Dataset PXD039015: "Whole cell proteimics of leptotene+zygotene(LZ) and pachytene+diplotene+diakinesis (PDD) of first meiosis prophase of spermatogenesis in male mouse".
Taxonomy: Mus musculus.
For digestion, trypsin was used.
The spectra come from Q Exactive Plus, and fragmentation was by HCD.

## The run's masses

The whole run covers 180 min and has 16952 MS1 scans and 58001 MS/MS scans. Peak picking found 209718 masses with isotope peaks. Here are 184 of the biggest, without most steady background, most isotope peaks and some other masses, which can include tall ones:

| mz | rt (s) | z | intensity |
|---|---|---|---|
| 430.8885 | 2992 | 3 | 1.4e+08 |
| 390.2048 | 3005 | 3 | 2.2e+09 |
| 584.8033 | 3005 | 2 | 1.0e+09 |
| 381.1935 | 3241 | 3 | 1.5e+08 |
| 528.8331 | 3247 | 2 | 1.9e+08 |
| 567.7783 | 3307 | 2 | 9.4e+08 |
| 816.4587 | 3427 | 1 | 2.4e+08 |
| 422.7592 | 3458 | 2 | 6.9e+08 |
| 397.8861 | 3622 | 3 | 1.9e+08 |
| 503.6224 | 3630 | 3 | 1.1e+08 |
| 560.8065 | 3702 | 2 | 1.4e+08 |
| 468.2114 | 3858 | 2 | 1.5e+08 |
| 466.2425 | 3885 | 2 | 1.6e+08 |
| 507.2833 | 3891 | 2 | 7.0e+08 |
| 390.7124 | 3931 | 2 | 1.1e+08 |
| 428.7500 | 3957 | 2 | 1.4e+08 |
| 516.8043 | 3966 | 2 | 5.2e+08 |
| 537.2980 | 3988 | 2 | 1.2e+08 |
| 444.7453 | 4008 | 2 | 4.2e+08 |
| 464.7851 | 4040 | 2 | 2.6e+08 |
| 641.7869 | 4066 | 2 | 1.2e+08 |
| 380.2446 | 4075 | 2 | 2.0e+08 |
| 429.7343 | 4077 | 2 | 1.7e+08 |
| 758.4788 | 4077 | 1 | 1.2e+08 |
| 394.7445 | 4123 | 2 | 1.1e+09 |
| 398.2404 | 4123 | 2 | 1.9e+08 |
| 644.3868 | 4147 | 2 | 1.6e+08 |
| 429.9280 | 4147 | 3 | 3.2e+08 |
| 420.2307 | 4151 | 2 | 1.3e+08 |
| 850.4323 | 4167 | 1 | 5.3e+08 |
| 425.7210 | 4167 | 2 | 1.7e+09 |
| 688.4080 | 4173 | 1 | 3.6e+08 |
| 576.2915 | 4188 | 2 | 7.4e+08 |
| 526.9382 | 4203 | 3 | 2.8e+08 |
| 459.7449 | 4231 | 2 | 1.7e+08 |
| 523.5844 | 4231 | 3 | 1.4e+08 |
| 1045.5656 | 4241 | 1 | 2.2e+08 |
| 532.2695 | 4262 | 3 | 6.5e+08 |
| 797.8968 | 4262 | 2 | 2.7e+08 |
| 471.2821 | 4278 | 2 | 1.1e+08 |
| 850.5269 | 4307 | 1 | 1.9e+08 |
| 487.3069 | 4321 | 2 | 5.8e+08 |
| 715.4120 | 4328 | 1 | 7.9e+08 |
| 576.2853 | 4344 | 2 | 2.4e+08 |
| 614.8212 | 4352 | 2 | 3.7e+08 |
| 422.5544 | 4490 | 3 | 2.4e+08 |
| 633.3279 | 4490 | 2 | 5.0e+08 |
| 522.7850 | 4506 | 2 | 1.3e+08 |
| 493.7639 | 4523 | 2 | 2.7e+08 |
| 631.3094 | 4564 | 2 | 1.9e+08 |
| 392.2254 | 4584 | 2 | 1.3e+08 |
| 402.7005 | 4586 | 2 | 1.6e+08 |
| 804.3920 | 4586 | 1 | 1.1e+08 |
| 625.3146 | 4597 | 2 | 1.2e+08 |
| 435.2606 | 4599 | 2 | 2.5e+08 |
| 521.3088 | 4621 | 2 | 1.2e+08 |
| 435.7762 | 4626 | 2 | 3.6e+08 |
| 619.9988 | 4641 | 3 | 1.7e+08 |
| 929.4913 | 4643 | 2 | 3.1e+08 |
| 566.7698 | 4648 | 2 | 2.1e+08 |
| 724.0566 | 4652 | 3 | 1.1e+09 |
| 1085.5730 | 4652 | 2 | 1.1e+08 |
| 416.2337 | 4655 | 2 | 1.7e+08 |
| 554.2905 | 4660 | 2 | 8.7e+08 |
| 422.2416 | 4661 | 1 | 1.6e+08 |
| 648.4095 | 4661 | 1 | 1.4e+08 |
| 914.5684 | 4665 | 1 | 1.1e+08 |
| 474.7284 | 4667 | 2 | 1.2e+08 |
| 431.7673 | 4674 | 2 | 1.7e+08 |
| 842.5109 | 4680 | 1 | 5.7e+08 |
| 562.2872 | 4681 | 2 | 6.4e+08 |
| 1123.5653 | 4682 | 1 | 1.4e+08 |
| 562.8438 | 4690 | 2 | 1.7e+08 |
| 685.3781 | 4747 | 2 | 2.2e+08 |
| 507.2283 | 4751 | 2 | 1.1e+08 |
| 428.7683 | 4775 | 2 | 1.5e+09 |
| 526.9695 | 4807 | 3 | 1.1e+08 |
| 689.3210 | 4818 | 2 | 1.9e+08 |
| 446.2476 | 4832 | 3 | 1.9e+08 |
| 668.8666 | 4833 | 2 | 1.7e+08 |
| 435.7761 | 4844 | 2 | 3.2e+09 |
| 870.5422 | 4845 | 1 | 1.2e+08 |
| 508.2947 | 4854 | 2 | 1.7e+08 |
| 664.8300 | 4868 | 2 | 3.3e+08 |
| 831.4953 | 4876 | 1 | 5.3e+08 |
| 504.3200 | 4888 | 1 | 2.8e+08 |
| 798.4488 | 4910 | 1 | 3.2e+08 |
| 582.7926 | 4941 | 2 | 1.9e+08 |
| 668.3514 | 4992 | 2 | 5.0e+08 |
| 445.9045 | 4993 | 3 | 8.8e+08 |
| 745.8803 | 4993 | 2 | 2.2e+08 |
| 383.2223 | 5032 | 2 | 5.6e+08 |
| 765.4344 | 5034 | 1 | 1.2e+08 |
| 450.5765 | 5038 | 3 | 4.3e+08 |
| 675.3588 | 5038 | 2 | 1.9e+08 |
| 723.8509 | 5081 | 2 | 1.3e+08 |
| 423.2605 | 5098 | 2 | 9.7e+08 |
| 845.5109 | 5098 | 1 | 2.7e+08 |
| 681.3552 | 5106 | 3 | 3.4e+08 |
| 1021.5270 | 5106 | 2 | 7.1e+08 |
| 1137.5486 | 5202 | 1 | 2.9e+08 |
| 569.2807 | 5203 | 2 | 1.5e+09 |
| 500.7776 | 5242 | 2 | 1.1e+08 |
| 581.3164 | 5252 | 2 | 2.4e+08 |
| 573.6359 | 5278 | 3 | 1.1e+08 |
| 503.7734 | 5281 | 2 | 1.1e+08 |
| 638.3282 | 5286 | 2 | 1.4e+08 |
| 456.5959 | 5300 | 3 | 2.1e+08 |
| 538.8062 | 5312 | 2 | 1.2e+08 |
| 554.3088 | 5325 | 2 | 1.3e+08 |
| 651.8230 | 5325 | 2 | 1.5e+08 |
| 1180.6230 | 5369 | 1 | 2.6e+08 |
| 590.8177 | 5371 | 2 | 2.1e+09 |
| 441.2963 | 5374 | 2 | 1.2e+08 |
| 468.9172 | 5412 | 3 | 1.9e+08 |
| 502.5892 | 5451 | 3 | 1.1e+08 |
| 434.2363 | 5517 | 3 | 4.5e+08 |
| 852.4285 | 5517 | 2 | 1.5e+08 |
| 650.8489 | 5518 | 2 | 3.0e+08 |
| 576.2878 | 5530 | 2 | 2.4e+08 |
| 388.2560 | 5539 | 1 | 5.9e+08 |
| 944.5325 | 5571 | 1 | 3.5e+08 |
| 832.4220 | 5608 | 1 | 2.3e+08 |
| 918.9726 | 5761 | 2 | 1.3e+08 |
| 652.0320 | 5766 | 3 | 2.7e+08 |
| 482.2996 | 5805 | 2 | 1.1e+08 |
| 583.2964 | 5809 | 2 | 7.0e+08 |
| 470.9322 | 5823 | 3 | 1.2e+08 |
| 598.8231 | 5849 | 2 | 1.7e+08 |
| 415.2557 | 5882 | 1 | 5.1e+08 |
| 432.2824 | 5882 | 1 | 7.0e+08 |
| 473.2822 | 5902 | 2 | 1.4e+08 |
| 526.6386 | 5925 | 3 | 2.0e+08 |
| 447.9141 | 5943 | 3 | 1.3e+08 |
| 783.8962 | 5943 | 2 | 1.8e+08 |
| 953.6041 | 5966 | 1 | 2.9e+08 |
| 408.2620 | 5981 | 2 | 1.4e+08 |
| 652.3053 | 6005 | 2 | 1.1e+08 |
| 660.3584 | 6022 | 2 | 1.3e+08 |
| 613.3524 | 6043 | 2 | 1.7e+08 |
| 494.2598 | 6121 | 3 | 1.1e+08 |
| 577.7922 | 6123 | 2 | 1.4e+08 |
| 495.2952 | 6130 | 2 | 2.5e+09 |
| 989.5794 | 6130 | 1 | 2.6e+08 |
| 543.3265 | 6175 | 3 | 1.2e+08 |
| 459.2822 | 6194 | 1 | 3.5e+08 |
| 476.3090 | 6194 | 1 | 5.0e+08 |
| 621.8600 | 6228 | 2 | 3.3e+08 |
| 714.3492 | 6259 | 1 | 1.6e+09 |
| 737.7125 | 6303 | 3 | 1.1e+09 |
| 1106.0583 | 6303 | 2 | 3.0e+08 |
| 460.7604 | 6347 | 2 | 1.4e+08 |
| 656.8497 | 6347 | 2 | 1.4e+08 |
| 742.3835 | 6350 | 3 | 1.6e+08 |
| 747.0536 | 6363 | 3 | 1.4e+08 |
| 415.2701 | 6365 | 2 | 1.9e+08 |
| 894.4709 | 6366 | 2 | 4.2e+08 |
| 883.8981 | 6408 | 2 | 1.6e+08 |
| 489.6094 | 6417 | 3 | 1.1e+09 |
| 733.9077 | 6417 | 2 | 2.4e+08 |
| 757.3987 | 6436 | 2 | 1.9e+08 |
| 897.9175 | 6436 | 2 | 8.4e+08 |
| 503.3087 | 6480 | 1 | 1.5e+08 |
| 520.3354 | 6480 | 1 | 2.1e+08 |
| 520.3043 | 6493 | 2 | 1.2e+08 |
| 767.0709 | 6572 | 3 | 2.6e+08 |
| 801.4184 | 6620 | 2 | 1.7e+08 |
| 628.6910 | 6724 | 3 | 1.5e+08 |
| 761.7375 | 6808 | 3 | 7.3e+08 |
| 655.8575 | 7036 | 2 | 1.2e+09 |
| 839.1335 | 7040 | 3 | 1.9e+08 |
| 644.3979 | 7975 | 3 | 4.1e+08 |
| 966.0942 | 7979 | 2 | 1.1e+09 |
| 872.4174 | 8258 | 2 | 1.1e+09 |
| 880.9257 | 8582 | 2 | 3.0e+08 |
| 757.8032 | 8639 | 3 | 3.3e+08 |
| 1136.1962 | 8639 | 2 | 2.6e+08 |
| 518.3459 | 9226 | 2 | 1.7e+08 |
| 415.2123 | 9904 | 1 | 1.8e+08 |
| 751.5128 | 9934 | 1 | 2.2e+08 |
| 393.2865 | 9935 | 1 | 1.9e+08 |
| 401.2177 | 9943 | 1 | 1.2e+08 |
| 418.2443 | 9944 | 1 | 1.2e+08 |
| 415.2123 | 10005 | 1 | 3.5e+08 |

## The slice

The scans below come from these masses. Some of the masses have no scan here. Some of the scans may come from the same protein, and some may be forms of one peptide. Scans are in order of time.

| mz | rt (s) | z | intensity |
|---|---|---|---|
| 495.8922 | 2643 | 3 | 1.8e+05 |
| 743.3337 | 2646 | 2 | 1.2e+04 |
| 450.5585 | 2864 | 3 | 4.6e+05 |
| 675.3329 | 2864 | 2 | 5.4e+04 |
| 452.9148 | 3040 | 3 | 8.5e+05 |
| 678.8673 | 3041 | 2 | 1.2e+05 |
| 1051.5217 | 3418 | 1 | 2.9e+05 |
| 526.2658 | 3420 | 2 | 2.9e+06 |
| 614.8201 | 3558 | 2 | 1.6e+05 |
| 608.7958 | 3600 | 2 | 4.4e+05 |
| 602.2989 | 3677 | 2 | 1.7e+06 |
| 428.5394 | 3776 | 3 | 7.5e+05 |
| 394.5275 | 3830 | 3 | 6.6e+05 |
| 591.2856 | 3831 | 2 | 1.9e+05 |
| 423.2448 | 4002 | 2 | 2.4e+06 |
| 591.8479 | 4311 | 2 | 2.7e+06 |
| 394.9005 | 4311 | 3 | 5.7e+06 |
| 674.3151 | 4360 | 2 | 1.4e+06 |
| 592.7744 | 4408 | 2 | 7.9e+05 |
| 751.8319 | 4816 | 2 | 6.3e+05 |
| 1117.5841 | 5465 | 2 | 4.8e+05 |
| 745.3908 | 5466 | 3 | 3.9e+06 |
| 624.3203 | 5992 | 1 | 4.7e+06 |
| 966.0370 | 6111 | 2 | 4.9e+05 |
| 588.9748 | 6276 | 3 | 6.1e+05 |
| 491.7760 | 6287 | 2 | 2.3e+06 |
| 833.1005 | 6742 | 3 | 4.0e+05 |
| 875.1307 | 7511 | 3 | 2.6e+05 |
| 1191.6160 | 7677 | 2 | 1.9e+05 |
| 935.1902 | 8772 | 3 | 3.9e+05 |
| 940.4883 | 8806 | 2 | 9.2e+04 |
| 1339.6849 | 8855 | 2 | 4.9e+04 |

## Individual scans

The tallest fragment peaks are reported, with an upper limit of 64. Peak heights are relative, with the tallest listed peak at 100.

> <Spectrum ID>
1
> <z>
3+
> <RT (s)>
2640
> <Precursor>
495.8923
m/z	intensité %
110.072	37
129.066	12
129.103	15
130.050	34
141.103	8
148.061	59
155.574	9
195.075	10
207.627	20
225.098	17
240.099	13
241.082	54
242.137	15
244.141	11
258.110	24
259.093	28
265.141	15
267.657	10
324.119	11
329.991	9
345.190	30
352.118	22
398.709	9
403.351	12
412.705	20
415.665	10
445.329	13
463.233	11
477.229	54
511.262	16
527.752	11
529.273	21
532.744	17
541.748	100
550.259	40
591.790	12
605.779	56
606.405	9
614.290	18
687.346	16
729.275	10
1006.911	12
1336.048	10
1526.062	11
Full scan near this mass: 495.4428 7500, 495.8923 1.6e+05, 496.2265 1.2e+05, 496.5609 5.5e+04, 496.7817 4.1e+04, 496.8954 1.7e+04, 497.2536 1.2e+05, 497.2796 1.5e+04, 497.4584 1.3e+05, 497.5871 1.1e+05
Ions assigned: 541.748 -> b10(2+), 148.061 -> y1, 605.779 -> b11(2+), 477.229 -> b9(2+), 110.072 -> imm H, 130.050 -> y1-H2O, 345.190 -> b3, 259.093 -> y2-NH3, 258.110 -> y2-H2O, 529.273 -> b5, 412.705 -> b8(2+), 225.098 -> internal-SH, 532.744 -> b10-H2O(2+), 511.262 -> b5-H2O, 687.346 -> b7, 265.141 -> b5(2+), 244.141 -> b2
Possible peptides: {"SRTPSASHEEQQE": 0.99}
From: Small glutamine-rich tetratricopeptide repeat-containing protein alpha (Sgta, Q8BJU0)

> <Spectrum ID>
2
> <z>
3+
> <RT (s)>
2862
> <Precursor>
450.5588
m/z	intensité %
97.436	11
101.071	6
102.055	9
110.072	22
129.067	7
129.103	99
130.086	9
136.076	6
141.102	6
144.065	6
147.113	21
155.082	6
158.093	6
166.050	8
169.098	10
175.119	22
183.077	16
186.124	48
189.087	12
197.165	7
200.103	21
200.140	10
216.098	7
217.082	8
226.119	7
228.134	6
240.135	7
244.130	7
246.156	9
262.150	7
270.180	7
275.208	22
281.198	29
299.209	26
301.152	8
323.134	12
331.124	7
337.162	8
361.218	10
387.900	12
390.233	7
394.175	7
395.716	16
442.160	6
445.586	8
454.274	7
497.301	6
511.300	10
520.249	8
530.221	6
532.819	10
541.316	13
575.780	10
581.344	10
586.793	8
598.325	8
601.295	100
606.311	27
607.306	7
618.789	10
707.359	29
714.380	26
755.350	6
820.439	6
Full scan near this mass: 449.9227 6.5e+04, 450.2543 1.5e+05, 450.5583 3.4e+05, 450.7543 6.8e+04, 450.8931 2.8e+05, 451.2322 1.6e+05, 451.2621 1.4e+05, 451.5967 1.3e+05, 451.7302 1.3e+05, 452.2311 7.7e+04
Ions assigned: 129.103 -> y1-H2O, 707.359 -> y6, 606.311 -> y5, 275.208 -> y2, 147.113 -> y1, 200.103 -> b2, 183.077 -> b2-NH3, 575.780 -> y10(2+), 130.086 -> y1-NH3, 102.055 -> imm E, 390.233 -> y3, 530.221 -> b5, 101.071 -> imm Q, 820.439 -> y7
Possible peptides: {"AQDTNLTSEDKK": 0.99}
From: HAUS augmin-like complex subunit 4 (Haus4, Q8BFT2)

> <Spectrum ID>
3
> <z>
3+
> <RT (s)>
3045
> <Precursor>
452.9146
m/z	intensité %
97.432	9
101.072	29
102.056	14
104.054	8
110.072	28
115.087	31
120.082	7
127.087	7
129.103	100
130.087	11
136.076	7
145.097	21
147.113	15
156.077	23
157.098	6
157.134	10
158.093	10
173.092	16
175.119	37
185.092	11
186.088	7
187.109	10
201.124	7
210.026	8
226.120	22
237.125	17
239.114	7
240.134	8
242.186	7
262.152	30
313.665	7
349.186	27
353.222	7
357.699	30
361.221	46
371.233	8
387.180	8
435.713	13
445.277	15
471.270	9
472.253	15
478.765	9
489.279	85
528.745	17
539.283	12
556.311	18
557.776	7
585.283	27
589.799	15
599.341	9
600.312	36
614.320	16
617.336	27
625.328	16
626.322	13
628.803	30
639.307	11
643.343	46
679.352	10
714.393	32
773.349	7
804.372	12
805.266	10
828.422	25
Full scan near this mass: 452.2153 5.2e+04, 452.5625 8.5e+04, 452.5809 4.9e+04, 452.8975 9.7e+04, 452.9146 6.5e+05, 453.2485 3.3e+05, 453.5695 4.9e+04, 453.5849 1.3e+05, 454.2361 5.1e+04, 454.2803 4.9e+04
Ions assigned: 489.279 -> y4, 361.221 -> y3, 643.343 -> b6, 175.119 -> y1, 600.312 -> y5-NH3, 714.393 -> y6, 357.699 -> y6(2+), 262.152 -> y2, 101.072 -> imm Q, 617.336 -> y5, 349.186 -> y6-NH3(2+), 226.120 -> internal-PQ, 556.311 -> b5, 625.328 -> b6-H2O, 472.253 -> y4-NH3, 102.056 -> imm E, 626.322 -> b6-NH3, 539.283 -> b5-NH3, 185.092 -> internal-SP, 158.093 -> y1-NH3, 187.109 -> internal-VS, 471.270 -> y4-H2O, 371.233 -> b3, 242.186 -> b2, 186.088 -> internal-GQ, 353.222 -> b3-H2O, 313.665 -> b6-NH3(2+), 157.098 -> internal-SP-CO
Possible peptides: {"KLEGQSPQQVSR": 0.99}
From: Tax1-binding protein 1 homolog (Tax1bp1, Q3UKC1)

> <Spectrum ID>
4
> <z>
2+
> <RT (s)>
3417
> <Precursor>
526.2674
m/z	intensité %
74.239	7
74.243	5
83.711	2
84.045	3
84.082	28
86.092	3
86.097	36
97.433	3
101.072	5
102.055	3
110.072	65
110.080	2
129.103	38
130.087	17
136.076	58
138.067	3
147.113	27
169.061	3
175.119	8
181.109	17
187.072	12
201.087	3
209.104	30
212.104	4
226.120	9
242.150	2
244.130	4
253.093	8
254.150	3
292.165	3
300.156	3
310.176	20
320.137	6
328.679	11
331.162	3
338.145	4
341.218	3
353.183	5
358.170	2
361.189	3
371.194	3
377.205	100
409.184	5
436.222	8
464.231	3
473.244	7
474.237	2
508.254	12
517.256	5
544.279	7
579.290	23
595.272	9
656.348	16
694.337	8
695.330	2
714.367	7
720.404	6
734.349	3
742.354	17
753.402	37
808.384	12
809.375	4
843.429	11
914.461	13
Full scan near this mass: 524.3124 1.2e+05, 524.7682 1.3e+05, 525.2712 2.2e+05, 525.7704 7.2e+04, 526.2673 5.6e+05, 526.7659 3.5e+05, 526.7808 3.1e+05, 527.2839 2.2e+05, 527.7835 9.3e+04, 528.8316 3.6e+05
Ions assigned: 110.072 -> imm H, 136.076 -> imm Y, 129.103 -> y1-H2O, 209.104 -> b2, 84.082 -> imm K-NH3, 147.113 -> y1, 579.290 -> b6, 310.176 -> y2, 742.354 -> b7, 130.087 -> y1-NH3, 181.109 -> a2, 914.461 -> y8, 508.254 -> b5, 843.429 -> y7, 544.279 -> y4, 473.244 -> y3, 320.137 -> b3-H2O, 517.256 -> prec-H2O(2+), 409.184 -> b4, 338.145 -> b3, 300.156 -> internal-EAV, 371.194 -> internal-AEAV, 201.087 -> internal-AE, 292.165 -> y2-H2O, 84.045 -> imm E-H2O, 102.055 -> imm E, 242.150 -> internal-AVA
Possible peptides: {"HAEAVAYYK": 0.99}
From: Small glutamine-rich tetratricopeptide repeat-containing protein alpha (Sgta, Q8BJU0)

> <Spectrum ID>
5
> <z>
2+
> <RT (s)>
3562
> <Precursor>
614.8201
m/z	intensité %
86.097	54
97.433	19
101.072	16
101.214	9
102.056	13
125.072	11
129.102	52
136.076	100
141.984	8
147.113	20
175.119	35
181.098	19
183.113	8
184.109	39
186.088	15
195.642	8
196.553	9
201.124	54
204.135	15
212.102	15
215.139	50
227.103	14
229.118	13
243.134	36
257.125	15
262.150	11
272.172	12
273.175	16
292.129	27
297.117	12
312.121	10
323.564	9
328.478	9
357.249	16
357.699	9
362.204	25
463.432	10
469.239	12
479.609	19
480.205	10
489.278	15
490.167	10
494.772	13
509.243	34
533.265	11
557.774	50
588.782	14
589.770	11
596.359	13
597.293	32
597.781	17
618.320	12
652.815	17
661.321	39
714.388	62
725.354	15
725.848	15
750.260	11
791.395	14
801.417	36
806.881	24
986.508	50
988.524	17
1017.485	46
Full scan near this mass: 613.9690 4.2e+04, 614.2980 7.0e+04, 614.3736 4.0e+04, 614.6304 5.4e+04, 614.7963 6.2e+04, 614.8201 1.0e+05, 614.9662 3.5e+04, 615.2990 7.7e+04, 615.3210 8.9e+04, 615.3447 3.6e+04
Compared with scan 3, the neutral mass is about 128.10 Da lighter. The peaks in common include that scan's y1, y2, y4, y6 and y6(2+). Moved by the same mass: that scan's b3 to 243.134 (b2 here).
Ions assigned: 714.388 -> y6, 86.097 -> imm L/I, 986.508 -> y9, 215.139 -> a2, 801.417 -> y7, 243.134 -> b2, 175.119 -> y1, 101.072 -> imm Q, 489.278 -> y4, 102.056 -> imm E, 262.150 -> y2, 357.699 -> y6(2+)
Possible peptides: {"LEGQSPQQVSR": 0.99}
From: Tax1-binding protein 1 homolog (Tax1bp1, Q3UKC1)

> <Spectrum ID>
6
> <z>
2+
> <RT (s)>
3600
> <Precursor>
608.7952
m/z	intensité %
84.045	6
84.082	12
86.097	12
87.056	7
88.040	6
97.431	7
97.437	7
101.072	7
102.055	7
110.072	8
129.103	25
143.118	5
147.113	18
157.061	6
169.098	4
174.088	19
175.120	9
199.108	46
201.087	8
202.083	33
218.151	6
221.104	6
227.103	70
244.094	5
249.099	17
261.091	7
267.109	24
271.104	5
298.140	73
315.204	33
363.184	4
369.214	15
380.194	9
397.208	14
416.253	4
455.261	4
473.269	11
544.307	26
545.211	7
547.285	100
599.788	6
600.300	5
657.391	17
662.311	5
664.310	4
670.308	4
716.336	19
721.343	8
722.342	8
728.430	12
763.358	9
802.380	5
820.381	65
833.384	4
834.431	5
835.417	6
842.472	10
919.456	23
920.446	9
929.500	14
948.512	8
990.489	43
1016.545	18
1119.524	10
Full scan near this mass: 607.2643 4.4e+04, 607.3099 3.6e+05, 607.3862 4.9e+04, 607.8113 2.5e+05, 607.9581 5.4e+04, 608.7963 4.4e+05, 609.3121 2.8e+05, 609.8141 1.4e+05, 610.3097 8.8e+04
Ions assigned: 547.285 -> y5, 298.140 -> b3, 227.103 -> b2, 820.381 -> y8, 199.108 -> a2, 990.489 -> y10, 919.456 -> y9, 369.214 -> a4, 397.208 -> b4, 1119.524 -> y11, 175.120 -> y1, 763.358 -> y7, 201.087 -> internal-EA, 102.055 -> imm E, 84.045 -> imm E-H2O, 599.788 -> prec-H2O(2+), 88.040 -> imm D, 662.311 -> y6, 670.308 -> b7
Possible peptides: {"PEAVGTDPSTSR": 0.99}
From: Apoptotic chromatin condensation inducer in the nucleus (Acin1, Q9JIX8)

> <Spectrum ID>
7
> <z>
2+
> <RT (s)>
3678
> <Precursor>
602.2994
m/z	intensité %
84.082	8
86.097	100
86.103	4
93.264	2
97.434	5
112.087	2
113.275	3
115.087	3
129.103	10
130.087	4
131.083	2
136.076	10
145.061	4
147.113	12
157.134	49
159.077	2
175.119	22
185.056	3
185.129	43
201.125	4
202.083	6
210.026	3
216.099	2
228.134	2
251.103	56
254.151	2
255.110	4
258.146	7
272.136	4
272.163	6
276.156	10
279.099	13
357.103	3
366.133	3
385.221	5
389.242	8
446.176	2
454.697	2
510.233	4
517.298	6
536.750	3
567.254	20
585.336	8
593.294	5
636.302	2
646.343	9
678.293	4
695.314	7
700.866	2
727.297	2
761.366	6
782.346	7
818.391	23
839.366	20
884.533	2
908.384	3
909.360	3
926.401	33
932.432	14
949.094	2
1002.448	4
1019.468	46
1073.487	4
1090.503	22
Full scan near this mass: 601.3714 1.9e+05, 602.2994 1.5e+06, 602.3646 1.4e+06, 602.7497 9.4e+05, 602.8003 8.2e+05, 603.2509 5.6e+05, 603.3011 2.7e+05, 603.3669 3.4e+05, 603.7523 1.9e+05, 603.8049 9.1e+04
Ions assigned: 86.097 -> imm L/I, 157.134 -> a2, 1019.468 -> y9, 185.129 -> b2, 818.391 -> y7, 1090.503 -> y10, 932.432 -> y8, 147.113 -> y1, 129.103 -> y1-H2O, 276.156 -> y2, 646.343 -> y5, 389.242 -> y3, 84.082 -> imm K-NH3, 258.146 -> y2-H2O, 517.298 -> y4, 761.366 -> y6, 202.083 -> internal-SN, 272.163 -> b3, 593.294 -> prec-H2O(2+), 1002.448 -> y9-NH3, 1073.487 -> y10-NH3, 130.087 -> y1-NH3, 510.233 -> y9(2+), 536.750 -> y10-H2O(2+), 159.077 -> internal-AS, 254.151 -> b3-H2O, 131.083 -> internal-AS-CO
Possible peptides: {"IASNGDEQLEK": 0.99}
From: Rab GTPase-activating protein 1-like (Rabgap1l, A6H6A9)
Another precursor seems to contribute: DYSGSQGGYDR/2 at m/z 602.75, with 175.119 -> y1, 279.099 -> b2, 366.133 -> b3, 567.254 -> y5, 695.314 -> y6, 782.346 -> y7, 839.366 -> y8, 926.401 -> y9

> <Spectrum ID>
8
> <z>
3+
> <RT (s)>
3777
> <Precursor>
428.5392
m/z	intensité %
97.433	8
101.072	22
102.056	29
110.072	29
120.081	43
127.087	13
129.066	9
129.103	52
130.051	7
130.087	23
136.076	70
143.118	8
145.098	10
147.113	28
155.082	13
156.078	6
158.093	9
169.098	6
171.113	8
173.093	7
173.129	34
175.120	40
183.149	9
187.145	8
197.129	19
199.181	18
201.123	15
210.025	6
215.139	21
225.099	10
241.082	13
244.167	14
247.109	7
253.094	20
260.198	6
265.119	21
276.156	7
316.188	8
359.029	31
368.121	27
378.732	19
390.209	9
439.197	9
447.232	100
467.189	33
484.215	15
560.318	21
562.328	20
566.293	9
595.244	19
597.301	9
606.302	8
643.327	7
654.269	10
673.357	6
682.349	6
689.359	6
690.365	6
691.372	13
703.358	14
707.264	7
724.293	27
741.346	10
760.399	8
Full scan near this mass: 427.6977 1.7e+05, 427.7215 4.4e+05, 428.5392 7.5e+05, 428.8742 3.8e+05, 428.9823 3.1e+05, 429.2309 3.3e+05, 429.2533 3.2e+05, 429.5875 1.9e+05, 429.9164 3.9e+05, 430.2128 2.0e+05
Ions assigned: 447.232 -> y4, 175.120 -> y1, 467.189 -> b4, 102.056 -> imm E, 110.072 -> imm H, 368.121 -> b3, 724.293 -> b6, 101.072 -> imm Q, 560.318 -> y5, 253.094 -> b2, 595.244 -> b5, 225.099 -> a2, 158.093 -> y1-NH3, 390.209 -> y3, 439.197 -> a4, 707.264 -> b6-NH3, 689.359 -> y6
Possible peptides: {"DHDVQELGSQR": 0.99}
From: Ribonuclease P protein subunit p29 (Pop4, Q9CR08)

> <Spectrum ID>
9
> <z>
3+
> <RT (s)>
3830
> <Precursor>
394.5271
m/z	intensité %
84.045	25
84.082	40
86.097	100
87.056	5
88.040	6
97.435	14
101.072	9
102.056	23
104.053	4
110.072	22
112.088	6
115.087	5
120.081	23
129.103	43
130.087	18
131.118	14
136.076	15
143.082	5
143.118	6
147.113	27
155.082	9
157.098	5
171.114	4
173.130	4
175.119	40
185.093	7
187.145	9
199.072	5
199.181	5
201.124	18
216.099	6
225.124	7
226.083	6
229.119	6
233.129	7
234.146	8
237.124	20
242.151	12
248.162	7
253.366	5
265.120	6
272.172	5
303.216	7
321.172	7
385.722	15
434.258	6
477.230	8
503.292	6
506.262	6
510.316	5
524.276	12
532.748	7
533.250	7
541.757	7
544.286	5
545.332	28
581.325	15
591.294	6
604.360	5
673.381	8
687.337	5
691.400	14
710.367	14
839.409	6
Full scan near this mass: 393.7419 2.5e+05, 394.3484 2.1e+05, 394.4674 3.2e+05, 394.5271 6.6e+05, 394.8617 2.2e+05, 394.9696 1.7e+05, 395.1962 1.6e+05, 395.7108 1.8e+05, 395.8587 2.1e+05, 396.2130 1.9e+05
Ions assigned: 84.082 -> imm K-NH3, 175.119 -> y1, 84.045 -> imm E-H2O, 120.081 -> imm F, 102.056 -> imm E, 201.124 -> a2, 581.325 -> y4, 710.367 -> y5, 477.230 -> y7(2+), 533.250 -> y8-H2O(2+)+i, 532.748 -> y8-H2O(2+), 303.216 -> y2, 541.757 -> y8(2+), 839.409 -> y6, 434.258 -> y3, 112.088 -> imm R-NH3, 229.119 -> b2, 87.056 -> imm N, 104.053 -> imm M
Possible peptides: {"VENEEFMKR": 0.99}
From: Tax1-binding protein 1 homolog (Tax1bp1, Q3UKC1)

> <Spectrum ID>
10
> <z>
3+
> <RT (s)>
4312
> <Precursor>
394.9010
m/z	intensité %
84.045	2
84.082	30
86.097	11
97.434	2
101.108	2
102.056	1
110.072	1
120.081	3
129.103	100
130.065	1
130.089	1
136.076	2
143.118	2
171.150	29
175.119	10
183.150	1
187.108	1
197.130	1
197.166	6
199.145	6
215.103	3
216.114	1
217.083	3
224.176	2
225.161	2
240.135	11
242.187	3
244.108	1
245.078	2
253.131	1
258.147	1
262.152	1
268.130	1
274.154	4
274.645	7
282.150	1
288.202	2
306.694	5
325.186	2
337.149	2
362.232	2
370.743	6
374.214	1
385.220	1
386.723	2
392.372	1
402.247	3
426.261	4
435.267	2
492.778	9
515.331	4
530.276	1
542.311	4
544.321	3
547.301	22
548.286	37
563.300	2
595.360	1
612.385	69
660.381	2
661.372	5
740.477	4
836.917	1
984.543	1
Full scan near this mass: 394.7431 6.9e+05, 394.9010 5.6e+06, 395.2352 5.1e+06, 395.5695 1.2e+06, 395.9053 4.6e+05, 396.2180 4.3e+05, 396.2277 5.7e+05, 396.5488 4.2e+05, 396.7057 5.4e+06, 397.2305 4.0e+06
Ions assigned: 612.385 -> y5, 84.082 -> imm K-NH3, 171.150 -> a2, 86.097 -> imm L/I, 175.119 -> y1, 492.778 -> y8(2+), 370.743 -> y6(2+), 199.145 -> b2, 306.694 -> y5(2+), 515.331 -> y4, 542.311 -> y9(2+), 426.261 -> y7-H2O(2+), 740.477 -> y6, 402.247 -> y3, 325.186 -> internal-PLN, 101.108 -> imm K, 84.045 -> imm E-H2O, 288.202 -> y2, 435.267 -> y7(2+), 362.232 -> y6-NH3(2+), 102.056 -> imm E, 385.220 -> y3-NH3, 595.360 -> y5-NH3, 984.543 -> y8
Possible peptides: {"VVDEKPLNIR": 0.99}
From: Apoptotic chromatin condensation inducer in the nucleus (Acin1, Q9JIX8)

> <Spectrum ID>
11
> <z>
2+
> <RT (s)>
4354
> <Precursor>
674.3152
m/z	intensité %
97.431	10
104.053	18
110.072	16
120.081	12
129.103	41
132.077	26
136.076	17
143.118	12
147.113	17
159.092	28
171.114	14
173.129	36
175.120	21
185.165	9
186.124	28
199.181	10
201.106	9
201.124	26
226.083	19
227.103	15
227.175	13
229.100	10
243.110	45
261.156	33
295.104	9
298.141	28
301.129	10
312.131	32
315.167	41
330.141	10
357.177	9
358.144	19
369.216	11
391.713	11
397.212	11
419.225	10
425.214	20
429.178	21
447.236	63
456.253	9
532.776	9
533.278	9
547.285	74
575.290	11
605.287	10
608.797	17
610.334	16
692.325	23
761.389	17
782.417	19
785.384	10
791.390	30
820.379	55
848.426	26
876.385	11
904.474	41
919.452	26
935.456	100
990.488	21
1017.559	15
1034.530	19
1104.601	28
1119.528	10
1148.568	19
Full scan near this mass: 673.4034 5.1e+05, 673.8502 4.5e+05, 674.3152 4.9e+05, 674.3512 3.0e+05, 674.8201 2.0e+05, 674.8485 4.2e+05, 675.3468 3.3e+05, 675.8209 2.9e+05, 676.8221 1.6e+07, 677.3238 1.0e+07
Relative to scan 6, this peptide measures about 131.04 Da heavier. The peaks in common include that scan's y1, y5, y8, y9, y10 and y11. Shifted by that mass: scan 6's b2 to 358.144 (b3 here), b3 to 429.178 (b4 here).
Ions assigned: 547.285 -> y5, 820.379 -> y8, 298.141 -> internal-PEA, 919.452 -> y9, 175.120 -> y1, 429.178 -> b4, 990.488 -> y10, 358.144 -> b3, 104.053 -> imm M, 608.797 -> y12(2+), 397.212 -> internal-PEAV, 229.100 -> b2, 1119.528 -> y11, 357.177 -> internal-EAVG, 201.106 -> a2
Possible peptides: {"MPEAVGTDPSTSR": 0.99}
From: Apoptotic chromatin condensation inducer in the nucleus (Acin1, Q9JIX8)
Another precursor seems to contribute: NQSIIVSGESGAGK/2 at m/z 673.85, with 147.113 -> y1, 243.110 -> b2, 330.141 -> b3, 419.225 -> y5, 605.287 -> y7, 692.325 -> y8, 791.390 -> y9, 904.474 -> y10, 1017.559 -> y11

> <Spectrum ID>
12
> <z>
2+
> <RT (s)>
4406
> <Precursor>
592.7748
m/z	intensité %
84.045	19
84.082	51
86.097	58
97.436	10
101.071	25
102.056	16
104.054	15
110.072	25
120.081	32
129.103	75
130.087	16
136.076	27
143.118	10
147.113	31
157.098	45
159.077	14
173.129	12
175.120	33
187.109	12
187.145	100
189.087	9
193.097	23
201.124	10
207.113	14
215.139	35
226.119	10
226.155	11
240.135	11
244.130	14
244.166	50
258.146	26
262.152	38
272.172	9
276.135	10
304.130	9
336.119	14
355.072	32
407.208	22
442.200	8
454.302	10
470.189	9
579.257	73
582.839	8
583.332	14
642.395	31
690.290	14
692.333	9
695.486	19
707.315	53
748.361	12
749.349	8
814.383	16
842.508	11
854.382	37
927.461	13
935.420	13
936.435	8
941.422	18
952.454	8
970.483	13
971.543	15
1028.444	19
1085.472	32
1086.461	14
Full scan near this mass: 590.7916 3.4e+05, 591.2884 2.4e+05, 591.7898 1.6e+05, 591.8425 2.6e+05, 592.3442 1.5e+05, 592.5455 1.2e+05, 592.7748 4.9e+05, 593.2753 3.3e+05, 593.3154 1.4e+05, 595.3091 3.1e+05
Ions assigned: 129.103 -> a2, 579.257 -> y5, 707.315 -> y6, 157.098 -> b2, 854.382 -> y7, 175.120 -> y1, 120.081 -> imm F, 1085.472 -> y10, 101.071 -> imm Q, 407.208 -> y3, 84.045 -> imm Q-NH3, 1028.444 -> y9, 941.422 -> y8, 104.054 -> imm M, 690.290 -> y6-NH3, 244.130 -> b3, 226.119 -> b3-H2O
Possible peptides: {"VGSSFQGDMTR": 0.99}
From: Intraflagellar transport-associated protein (Iftap, Q9CQI4)

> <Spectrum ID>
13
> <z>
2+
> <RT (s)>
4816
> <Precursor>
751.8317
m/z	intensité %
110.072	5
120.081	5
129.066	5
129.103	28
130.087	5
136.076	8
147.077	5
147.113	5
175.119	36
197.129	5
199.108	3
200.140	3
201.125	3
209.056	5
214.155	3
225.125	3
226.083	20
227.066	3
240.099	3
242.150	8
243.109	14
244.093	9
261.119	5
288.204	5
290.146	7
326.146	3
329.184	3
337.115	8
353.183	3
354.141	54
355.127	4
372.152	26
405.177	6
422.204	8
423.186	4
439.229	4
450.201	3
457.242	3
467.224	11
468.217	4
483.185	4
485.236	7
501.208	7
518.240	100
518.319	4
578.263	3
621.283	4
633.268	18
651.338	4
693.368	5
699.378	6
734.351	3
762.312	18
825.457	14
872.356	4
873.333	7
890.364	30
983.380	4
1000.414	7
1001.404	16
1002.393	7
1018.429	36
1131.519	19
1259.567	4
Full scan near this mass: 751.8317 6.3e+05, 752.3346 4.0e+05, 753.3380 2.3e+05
Ions assigned: 518.240 -> y4, 354.141 -> b3-H2O, 1018.429 -> y8, 175.119 -> y1, 890.364 -> y7, 372.152 -> b3, 226.083 -> b2-H2O, 1131.519 -> y9, 762.312 -> y6, 633.268 -> y5, 1001.404 -> y8-NH3, 243.109 -> internal-NQ, 467.224 -> b4-H2O, 244.093 -> b2, 242.150 -> internal-QL, 485.236 -> b4, 1000.414 -> y8-H2O, 290.146 -> y2, 501.208 -> y4-NH3, 1259.567 -> y10, 355.127 -> b3-NH3, 621.283 -> y10-H2O(2+), 872.356 -> y7-H2O, 214.155 -> internal-QL-CO, 227.066 -> b2-NH3, 457.242 -> a4
Possible peptides: {"ENQLQQEDPMDR": 0.99}
From: Rab GTPase-activating protein 1-like (Rabgap1l, A6H6A9)

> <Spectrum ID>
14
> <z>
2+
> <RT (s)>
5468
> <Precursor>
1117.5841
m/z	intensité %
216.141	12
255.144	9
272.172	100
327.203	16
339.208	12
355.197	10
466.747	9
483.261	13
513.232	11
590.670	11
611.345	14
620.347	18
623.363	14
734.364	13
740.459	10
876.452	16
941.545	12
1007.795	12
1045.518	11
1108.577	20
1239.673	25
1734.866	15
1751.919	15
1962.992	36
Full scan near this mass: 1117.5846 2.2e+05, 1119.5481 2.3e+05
Ions assigned: 272.172 -> y2, 1962.992 -> b19, 1239.673 -> y11, 1108.577 -> prec-H2O(2+), 620.347 -> y11(2+), 327.203 -> a4, 876.452 -> y16(2+), 1751.919 -> y16, 1734.866 -> y16-NH3, 611.345 -> y5, 483.261 -> b5, 513.232 -> internal-PVNSD, 355.197 -> b4, 255.144 -> y2-NH3
Possible peptides: {"SGPLQPVNSDSALNSRPLEPR": 0.90}
From: Rac GTPase-activating protein 1 (Racgap1, Q9WVM1)

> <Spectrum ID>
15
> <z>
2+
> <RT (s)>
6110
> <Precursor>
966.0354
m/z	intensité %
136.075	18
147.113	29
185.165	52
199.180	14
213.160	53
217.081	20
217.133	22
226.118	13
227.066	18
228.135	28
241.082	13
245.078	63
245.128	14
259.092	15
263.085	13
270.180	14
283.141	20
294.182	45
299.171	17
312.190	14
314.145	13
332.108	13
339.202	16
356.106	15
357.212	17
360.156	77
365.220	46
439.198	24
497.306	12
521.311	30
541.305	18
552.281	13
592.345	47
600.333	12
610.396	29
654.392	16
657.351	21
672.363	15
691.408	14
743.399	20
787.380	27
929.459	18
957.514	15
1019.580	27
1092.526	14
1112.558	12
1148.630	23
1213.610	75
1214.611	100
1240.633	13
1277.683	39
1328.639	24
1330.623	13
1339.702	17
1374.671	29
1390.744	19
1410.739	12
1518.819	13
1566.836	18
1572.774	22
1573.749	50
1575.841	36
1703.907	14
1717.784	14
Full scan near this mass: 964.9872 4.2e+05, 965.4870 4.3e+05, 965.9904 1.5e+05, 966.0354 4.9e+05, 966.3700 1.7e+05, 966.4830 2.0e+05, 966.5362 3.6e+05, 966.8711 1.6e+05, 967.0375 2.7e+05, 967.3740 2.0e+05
Ions assigned: 592.345 -> y6, 365.220 -> y3, 294.182 -> y2, 1277.683 -> y12, 1575.841 -> y16, 521.311 -> y5, 147.113 -> y1, 228.135 -> internal-VAG, 1019.580 -> y10, 1148.630 -> y11, 1390.744 -> y13, 1566.836 -> b16, 541.305 -> b6, 1339.702 -> b13, 299.171 -> internal-GGAL, 654.392 -> b7, 339.202 -> b3-NH3, 957.514 -> prec-NH3(2+), 691.408 -> y7, 1703.907 -> y17, 314.145 -> internal-QGGA, 1240.633 -> b12, 1518.819 -> y15, 1410.739 -> b14
Possible peptides: {"KVQGGALEESQLVAGVAFK": 0.99}
From: T-complex protein 1 subunit eta (Cct7, P80313)

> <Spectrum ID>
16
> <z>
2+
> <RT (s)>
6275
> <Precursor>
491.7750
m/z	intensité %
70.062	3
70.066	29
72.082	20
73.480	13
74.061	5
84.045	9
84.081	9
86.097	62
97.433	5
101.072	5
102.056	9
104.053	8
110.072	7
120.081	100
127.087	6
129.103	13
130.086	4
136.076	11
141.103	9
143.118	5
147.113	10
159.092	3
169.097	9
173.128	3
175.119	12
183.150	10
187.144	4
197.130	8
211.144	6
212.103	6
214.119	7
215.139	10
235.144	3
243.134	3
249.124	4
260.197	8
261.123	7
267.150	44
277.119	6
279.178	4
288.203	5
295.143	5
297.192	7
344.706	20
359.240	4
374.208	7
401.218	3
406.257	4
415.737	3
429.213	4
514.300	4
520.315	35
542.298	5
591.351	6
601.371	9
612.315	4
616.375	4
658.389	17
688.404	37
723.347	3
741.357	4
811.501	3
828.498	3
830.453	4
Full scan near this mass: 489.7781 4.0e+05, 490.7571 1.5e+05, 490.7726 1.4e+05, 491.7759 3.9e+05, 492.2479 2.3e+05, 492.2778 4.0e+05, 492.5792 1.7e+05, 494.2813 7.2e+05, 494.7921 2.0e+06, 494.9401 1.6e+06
Ions assigned: 120.081 -> imm F, 86.097 -> imm L/I, 267.150 -> a2, 688.404 -> y6, 520.315 -> y4, 70.066 -> imm P, 344.706 -> y6(2+), 129.103 -> y1-H2O, 136.076 -> imm Y, 147.113 -> y1, 169.097 -> internal-PA, 84.081 -> imm K-NH3, 141.103 -> internal-PA-CO, 260.197 -> y2, 261.123 -> internal-PY, 374.208 -> internal-PYL, 591.351 -> y5, 542.298 -> internal-PAPYL, 295.143 -> b2, 429.213 -> internal-PAPY, 130.086 -> y1-NH3, 723.347 -> b6
Possible peptides: {"FFPAPYLK": 0.99}
From: Rac GTPase-activating protein 1 (Racgap1, Q9WVM1)

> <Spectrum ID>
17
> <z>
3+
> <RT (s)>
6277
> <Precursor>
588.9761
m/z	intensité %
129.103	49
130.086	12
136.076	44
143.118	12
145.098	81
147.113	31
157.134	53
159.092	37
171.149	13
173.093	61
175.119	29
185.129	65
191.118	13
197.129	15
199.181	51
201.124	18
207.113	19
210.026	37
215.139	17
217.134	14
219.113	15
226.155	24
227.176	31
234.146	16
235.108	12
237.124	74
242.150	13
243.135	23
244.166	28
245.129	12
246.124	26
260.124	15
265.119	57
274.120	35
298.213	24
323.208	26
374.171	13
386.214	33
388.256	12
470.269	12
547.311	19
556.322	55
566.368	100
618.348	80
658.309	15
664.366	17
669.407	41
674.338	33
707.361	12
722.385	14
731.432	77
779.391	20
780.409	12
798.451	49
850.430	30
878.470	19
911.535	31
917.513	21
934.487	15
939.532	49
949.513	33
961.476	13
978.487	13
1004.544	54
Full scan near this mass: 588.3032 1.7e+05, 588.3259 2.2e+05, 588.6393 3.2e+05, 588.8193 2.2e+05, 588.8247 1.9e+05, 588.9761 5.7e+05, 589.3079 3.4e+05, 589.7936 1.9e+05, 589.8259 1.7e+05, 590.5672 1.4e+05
Ions assigned: 129.103 -> y1-H2O, 159.092 -> b3(2+), 674.338 -> b6, 147.113 -> y1, 850.430 -> y8, 779.391 -> y7, 664.366 -> y6, 961.476 -> y9-NH3, 978.487 -> y9, 388.256 -> y4, 130.086 -> y1-NH3, 780.409 -> y14-NH3(2+)
Possible peptides: {"TSKEDLLQADFEGALK": 0.90}
From: Rab GTPase-activating protein 1-like (Rabgap1l, A6H6A9)

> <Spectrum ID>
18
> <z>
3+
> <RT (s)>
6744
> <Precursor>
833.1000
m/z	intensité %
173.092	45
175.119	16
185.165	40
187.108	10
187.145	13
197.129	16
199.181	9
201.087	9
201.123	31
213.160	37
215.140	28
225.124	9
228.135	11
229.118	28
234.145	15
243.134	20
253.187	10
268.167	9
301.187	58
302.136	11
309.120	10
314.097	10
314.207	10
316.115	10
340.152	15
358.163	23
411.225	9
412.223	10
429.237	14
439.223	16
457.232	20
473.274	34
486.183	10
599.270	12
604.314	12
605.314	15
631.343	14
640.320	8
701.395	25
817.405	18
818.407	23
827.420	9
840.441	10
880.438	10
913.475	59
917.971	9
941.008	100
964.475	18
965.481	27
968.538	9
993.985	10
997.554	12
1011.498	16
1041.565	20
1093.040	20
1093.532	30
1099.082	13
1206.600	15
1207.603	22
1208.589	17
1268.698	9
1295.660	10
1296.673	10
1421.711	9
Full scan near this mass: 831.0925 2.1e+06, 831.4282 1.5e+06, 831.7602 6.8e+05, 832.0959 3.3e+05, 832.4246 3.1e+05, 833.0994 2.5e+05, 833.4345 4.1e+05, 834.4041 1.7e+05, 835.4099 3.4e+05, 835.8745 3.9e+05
Ions assigned: 941.008 -> y18(2+), 913.475 -> y9, 173.092 -> b2, 701.395 -> y7, 1041.565 -> y10, 175.119 -> y1, 429.237 -> internal-DLSL, 599.270 -> b6-H2O, 997.554 -> y19(2+), 302.136 -> b3, 314.207 -> internal-LSL, 486.183 -> b5-H2O, 316.115 -> internal-AED, 1268.698 -> y12, 827.420 -> prec-NH3(3+)
Possible peptides: {"TAEDSLPSDLSLNLKPDTPALSGR": 0.90}
From: Zinc finger FYVE domain-containing protein (Zfyve9, A2A8R0)

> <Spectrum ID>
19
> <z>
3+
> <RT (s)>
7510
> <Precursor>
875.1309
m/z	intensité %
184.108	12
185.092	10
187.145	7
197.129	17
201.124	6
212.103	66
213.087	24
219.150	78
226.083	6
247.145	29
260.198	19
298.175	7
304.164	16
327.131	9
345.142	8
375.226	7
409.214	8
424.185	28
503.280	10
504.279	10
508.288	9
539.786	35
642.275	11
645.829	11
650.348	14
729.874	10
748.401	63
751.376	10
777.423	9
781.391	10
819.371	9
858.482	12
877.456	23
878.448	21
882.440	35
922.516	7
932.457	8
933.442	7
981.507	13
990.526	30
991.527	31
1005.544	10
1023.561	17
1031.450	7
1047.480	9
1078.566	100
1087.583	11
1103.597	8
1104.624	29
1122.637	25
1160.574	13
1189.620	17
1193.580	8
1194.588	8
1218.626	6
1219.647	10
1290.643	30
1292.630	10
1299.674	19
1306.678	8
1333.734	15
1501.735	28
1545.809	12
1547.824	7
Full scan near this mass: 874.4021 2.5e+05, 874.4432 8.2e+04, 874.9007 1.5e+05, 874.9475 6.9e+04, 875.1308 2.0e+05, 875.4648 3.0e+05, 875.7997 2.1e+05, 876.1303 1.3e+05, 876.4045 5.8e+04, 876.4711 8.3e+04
Ions assigned: 1078.566 -> y9, 219.150 -> a2, 212.103 -> internal-PN, 539.786 -> y9(2+), 882.440 -> y7, 1290.643 -> y11, 1104.624 -> b11-H2O, 247.145 -> b2, 424.185 -> internal-PNPD, 1501.735 -> y13, 1122.637 -> b11, 213.087 -> internal-PD, 260.198 -> y2, 197.129 -> internal-VP, 1023.561 -> b10, 304.164 -> b3, 1333.734 -> b13, 650.348 -> y5, 981.507 -> y8, 1545.809 -> b15, 184.108 -> internal-PN-CO, 645.829 -> y11(2+), 781.391 -> y6, 503.280 -> y4, 185.092 -> internal-PD-CO, 1005.544 -> b10-H2O, 751.376 -> y13(2+), 327.131 -> internal-NPD, 1194.588 -> y10+i, 1193.580 -> y10, 922.516 -> b9, 298.175 -> internal-TVP, 375.226 -> y3, 201.124 -> internal-TV
Possible peptides: {"VFGPTIVAHTVPNPDPVTMFQDIK": 0.99}
From: Rac GTPase-activating protein 1 (Racgap1, Q9WVM1)

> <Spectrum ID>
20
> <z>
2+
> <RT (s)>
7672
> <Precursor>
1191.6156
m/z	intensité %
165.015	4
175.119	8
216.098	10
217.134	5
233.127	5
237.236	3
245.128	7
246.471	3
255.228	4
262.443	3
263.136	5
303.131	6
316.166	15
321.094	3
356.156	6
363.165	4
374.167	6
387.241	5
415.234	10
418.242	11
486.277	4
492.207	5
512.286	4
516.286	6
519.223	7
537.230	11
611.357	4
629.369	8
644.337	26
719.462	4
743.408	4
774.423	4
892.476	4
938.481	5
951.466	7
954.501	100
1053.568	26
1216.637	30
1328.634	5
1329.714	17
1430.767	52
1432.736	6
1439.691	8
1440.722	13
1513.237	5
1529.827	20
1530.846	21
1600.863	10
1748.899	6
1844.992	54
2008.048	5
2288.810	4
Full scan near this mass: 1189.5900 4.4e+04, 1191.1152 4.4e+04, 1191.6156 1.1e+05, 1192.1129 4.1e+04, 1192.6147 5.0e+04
Ions assigned: 954.501 -> y9, 1844.992 -> y17, 1430.767 -> y13, 1216.637 -> y11, 644.337 -> y6, 1053.568 -> y10, 1529.827 -> y14, 1329.714 -> y12, 316.166 -> internal-PFA, 537.230 -> b5, 418.242 -> y4, 216.098 -> internal-SQ, 1600.863 -> y15, 415.234 -> internal-PFAV, 175.119 -> y1, 629.369 -> internal-PFAVTL, 951.466 -> b9, 245.128 -> internal-PF, 519.223 -> b5-H2O, 303.131 -> internal-SSQ, 356.156 -> b4-H2O, 374.167 -> b4, 2008.048 -> y18, 217.134 -> internal-PF-CO, 743.408 -> y7
Possible peptides: {"ASSQYPFAVTLYVPNVPEGSVR with an M+1 precursor": 0.99}
From: Rab GTPase-activating protein 1-like (Rabgap1l, A6H6A9)

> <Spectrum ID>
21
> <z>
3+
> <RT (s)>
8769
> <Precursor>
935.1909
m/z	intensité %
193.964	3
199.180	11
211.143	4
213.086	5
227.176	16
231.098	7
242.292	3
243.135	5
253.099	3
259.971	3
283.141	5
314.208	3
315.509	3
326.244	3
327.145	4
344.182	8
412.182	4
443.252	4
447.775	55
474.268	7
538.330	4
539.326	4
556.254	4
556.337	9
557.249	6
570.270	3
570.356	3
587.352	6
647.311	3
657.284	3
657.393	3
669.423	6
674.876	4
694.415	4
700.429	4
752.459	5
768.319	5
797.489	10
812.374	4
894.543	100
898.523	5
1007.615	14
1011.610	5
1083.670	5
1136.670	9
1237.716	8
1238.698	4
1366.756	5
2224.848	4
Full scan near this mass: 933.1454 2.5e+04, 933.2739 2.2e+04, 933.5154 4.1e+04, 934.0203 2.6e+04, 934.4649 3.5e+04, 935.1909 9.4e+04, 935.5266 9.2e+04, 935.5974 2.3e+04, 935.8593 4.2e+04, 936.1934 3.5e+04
Ions assigned: 894.543 -> y8, 447.775 -> y8(2+), 227.176 -> b2, 199.180 -> a2, 797.489 -> y7, 1136.670 -> y10, 556.337 -> b5, 344.182 -> internal-TEL, 1237.716 -> y11, 474.268 -> y4, 231.098 -> internal-TE, 669.423 -> b6, 587.352 -> y5, 283.141 -> internal-PGQ, 1366.756 -> y12, 1011.610 -> b9, 213.086 -> internal-TE-H2O, 752.459 -> b7-H2O, 898.523 -> b8, 243.135 -> internal-EL, 412.182 -> internal-PGQE, 443.252 -> internal-LVTE, 538.330 -> b5-H2O, 674.876 -> y12-H2O(2+), 700.429 -> y6, 211.143 -> internal-LP, 326.244 -> b3, 314.208 -> internal-LVT
Possible peptides: {"LLVTELTQLSGPGQETELPPLLGLER": 0.99}
From: HAUS augmin-like complex subunit 4 (Haus4, Q8BFT2)

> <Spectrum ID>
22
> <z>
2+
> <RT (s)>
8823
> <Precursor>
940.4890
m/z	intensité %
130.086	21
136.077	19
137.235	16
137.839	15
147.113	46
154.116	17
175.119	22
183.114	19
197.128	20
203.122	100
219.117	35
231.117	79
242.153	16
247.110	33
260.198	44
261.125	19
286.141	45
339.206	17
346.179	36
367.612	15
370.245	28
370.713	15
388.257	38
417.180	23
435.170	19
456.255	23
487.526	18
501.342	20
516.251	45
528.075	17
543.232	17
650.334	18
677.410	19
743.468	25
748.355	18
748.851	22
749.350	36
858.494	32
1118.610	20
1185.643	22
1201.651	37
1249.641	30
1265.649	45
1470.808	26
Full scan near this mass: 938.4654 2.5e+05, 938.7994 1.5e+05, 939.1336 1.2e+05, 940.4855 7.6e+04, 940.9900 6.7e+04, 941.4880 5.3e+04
Ions assigned: 203.122 -> a2, 231.117 -> b2, 147.113 -> y1, 1265.649 -> y10, 286.141 -> internal-VDA, 516.251 -> b5, 260.198 -> y2, 388.257 -> y3, 1201.651 -> y10-CH4SO, 219.117 -> internal-VM[Oxidation]-CO, 247.110 -> internal-VM[Oxidation], 858.494 -> y7, 370.245 -> y3-H2O, 743.468 -> y6, 130.086 -> y1-NH3, 501.342 -> y4, 1118.610 -> y9, 261.125 -> internal-M[Oxidation]L, 242.153 -> internal-LQ
Possible peptides: {"MVVDAVM[Oxidation]M[Oxidation]LDELLQLK": 0.99}
From: T-complex protein 1 subunit eta (Cct7, P80313)

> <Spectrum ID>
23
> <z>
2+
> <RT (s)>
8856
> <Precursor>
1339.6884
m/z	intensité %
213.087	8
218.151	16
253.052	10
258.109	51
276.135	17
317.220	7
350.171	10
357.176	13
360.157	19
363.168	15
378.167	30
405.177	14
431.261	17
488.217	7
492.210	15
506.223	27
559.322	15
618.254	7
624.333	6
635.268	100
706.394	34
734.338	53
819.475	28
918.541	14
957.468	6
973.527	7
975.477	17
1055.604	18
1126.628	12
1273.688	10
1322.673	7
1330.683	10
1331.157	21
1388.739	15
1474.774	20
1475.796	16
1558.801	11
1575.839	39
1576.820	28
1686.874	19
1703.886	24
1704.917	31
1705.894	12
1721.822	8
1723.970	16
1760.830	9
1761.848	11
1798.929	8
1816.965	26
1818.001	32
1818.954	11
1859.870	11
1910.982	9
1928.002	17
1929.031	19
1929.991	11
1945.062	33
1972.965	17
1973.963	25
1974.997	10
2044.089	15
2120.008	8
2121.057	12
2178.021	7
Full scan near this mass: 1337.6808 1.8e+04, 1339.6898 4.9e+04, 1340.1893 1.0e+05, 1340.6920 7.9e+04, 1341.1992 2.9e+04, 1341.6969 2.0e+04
Ions assigned: 635.268 -> b5, 734.338 -> b6, 258.109 -> internal-QE, 1575.839 -> y14, 706.394 -> y6, 1945.062 -> y17, 378.167 -> b3, 819.475 -> y7, 506.223 -> b4, 1816.965 -> y16, 1973.963 -> b17+i, 1703.886 -> y15, 1331.157 -> prec-NH3(2+), 1474.774 -> y13, 360.157 -> b3-H2O, 1686.874 -> y15-NH3, 1055.604 -> y9, 975.477 -> b8, 1928.002 -> y17-NH3, 276.135 -> internal-FQ, 431.261 -> y4, 1972.965 -> b17, 218.151 -> y2, 559.322 -> y5, 363.168 -> internal-SFQ, 2044.089 -> y18, 492.210 -> internal-SFQE, 918.541 -> y8, 405.177 -> internal-FQE, 357.176 -> internal-QEV, 1126.628 -> y10, 1761.848 -> b15+i, 1859.870 -> b16, 1558.801 -> y14-NH3, 1330.683 -> prec-H2O(2+), 350.171 -> a3, 1273.688 -> y11, 1760.830 -> b15, 1798.929 -> y16-H2O, 213.087 -> b2-H2O, 2120.008 -> b18, 317.220 -> y3, 488.217 -> b4-H2O, 957.468 -> b8-H2O
Possible peptides: {"[Acetyl]-TSFQEVQLQTSNFAHVIFQNVAK": 0.99}
From: Tax1-binding protein 1 homolog (Tax1bp1, Q3UKC1)

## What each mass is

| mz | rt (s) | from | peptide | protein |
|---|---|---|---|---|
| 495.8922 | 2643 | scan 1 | SRTPSASHEEQQE | Sgta |
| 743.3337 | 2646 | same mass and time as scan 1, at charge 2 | SRTPSASHEEQQE | Sgta |
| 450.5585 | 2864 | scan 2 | AQDTNLTSEDKK | Haus4 |
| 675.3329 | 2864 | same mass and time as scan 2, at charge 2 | AQDTNLTSEDKK | Haus4 |
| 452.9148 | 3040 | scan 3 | KLEGQSPQQVSR | Tax1bp1 |
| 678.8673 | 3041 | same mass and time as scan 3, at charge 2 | KLEGQSPQQVSR | Tax1bp1 |
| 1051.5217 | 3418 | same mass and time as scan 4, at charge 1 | HAEAVAYYK | Sgta |
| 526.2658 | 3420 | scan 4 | HAEAVAYYK | Sgta |
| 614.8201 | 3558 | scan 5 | LEGQSPQQVSR | Tax1bp1 |
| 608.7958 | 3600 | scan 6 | PEAVGTDPSTSR | Acin1 |
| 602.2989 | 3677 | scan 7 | IASNGDEQLEK | Rabgap1l |
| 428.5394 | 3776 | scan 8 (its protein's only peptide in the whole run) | DHDVQELGSQR | Pop4 (rests on one peptide) |
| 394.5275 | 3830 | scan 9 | VENEEFMKR | Tax1bp1 |
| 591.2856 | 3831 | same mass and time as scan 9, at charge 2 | VENEEFMKR | Tax1bp1 |
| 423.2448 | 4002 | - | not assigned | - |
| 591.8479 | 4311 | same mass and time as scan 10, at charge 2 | VVDEKPLNIR | Acin1 |
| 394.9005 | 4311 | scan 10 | VVDEKPLNIR | Acin1 |
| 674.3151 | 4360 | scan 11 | MPEAVGTDPSTSR | Acin1 |
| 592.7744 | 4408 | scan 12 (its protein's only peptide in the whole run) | VGSSFQGDMTR | Iftap (rests on one peptide) |
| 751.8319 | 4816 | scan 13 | ENQLQQEDPMDR | Rabgap1l |
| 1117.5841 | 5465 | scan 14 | SGPLQPVNSDSALNSRPLEPR | Racgap1 |
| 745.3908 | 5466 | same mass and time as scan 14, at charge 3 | SGPLQPVNSDSALNSRPLEPR | Racgap1 |
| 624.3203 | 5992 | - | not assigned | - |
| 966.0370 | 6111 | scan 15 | KVQGGALEESQLVAGVAFK | Cct7 |
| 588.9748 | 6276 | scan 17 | TSKEDLLQADFEGALK | Rabgap1l |
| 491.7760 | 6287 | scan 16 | FFPAPYLK | Racgap1 |
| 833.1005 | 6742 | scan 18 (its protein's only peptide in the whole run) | TAEDSLPSDLSLNLKPDTPALSGR | Zfyve9 (rests on one peptide) |
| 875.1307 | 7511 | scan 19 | VFGPTIVAHTVPNPDPVTMFQDIK | Racgap1 |
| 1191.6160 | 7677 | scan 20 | ASSQYPFAVTLYVPNVPEGSVR with an M+1 precursor | Rabgap1l |
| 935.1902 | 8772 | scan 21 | LLVTELTQLSGPGQETELPPLLGLER | Haus4 |
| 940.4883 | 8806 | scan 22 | MVVDAVM[Oxidation]M[Oxidation]LDELLQLK | Cct7 |
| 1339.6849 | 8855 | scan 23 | [Acetyl]-TSFQEVQLQTSNFAHVIFQNVAK | Tax1bp1 |

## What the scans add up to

- Scans 1 and 4: 2 peptides of Small glutamine-rich tetratricopeptide repeat-containing protein alpha (Sgta, Q8BJU0). These scans cover residues 176-184 and 303-315 of its 315 residues.
- Scans 2 and 21: 2 peptides of HAUS augmin-like complex subunit 4 (Haus4, Q8BFT2). These scans cover residues 99-110 and 119-144 of its 363 residues.
- Scans 3, 5, 9 and 23: 4 peptides of Tax1-binding protein 1 homolog (Tax1bp1, Q3UKC1). These scans cover residues 2-24, 215-223 and 627-638 of its 814 residues.
- Scans 6, 10 and 11: 3 peptides of Apoptotic chromatin condensation inducer in the nucleus (Acin1, Q9JIX8). These scans cover residues 45-57 and 322-331 of its 1338 residues.
- Scans 7, 13, 17 and 20: 4 peptides of Rab GTPase-activating protein 1-like (Rabgap1l, A6H6A9). These scans cover residues 47-57, 160-181, 738-753 and 798-809 of its 815 residues.
- Scans 14, 16 and 19: 3 peptides of Rac GTPase-activating protein 1 (Racgap1, Q9WVM1). These scans cover residues 250-270, 500-523 and 621-628 of its 628 residues.
- Scans 15 and 22: 2 peptides of T-complex protein 1 subunit eta (Cct7, P80313). These scans cover residues 178-193 and 199-217 of its 544 residues.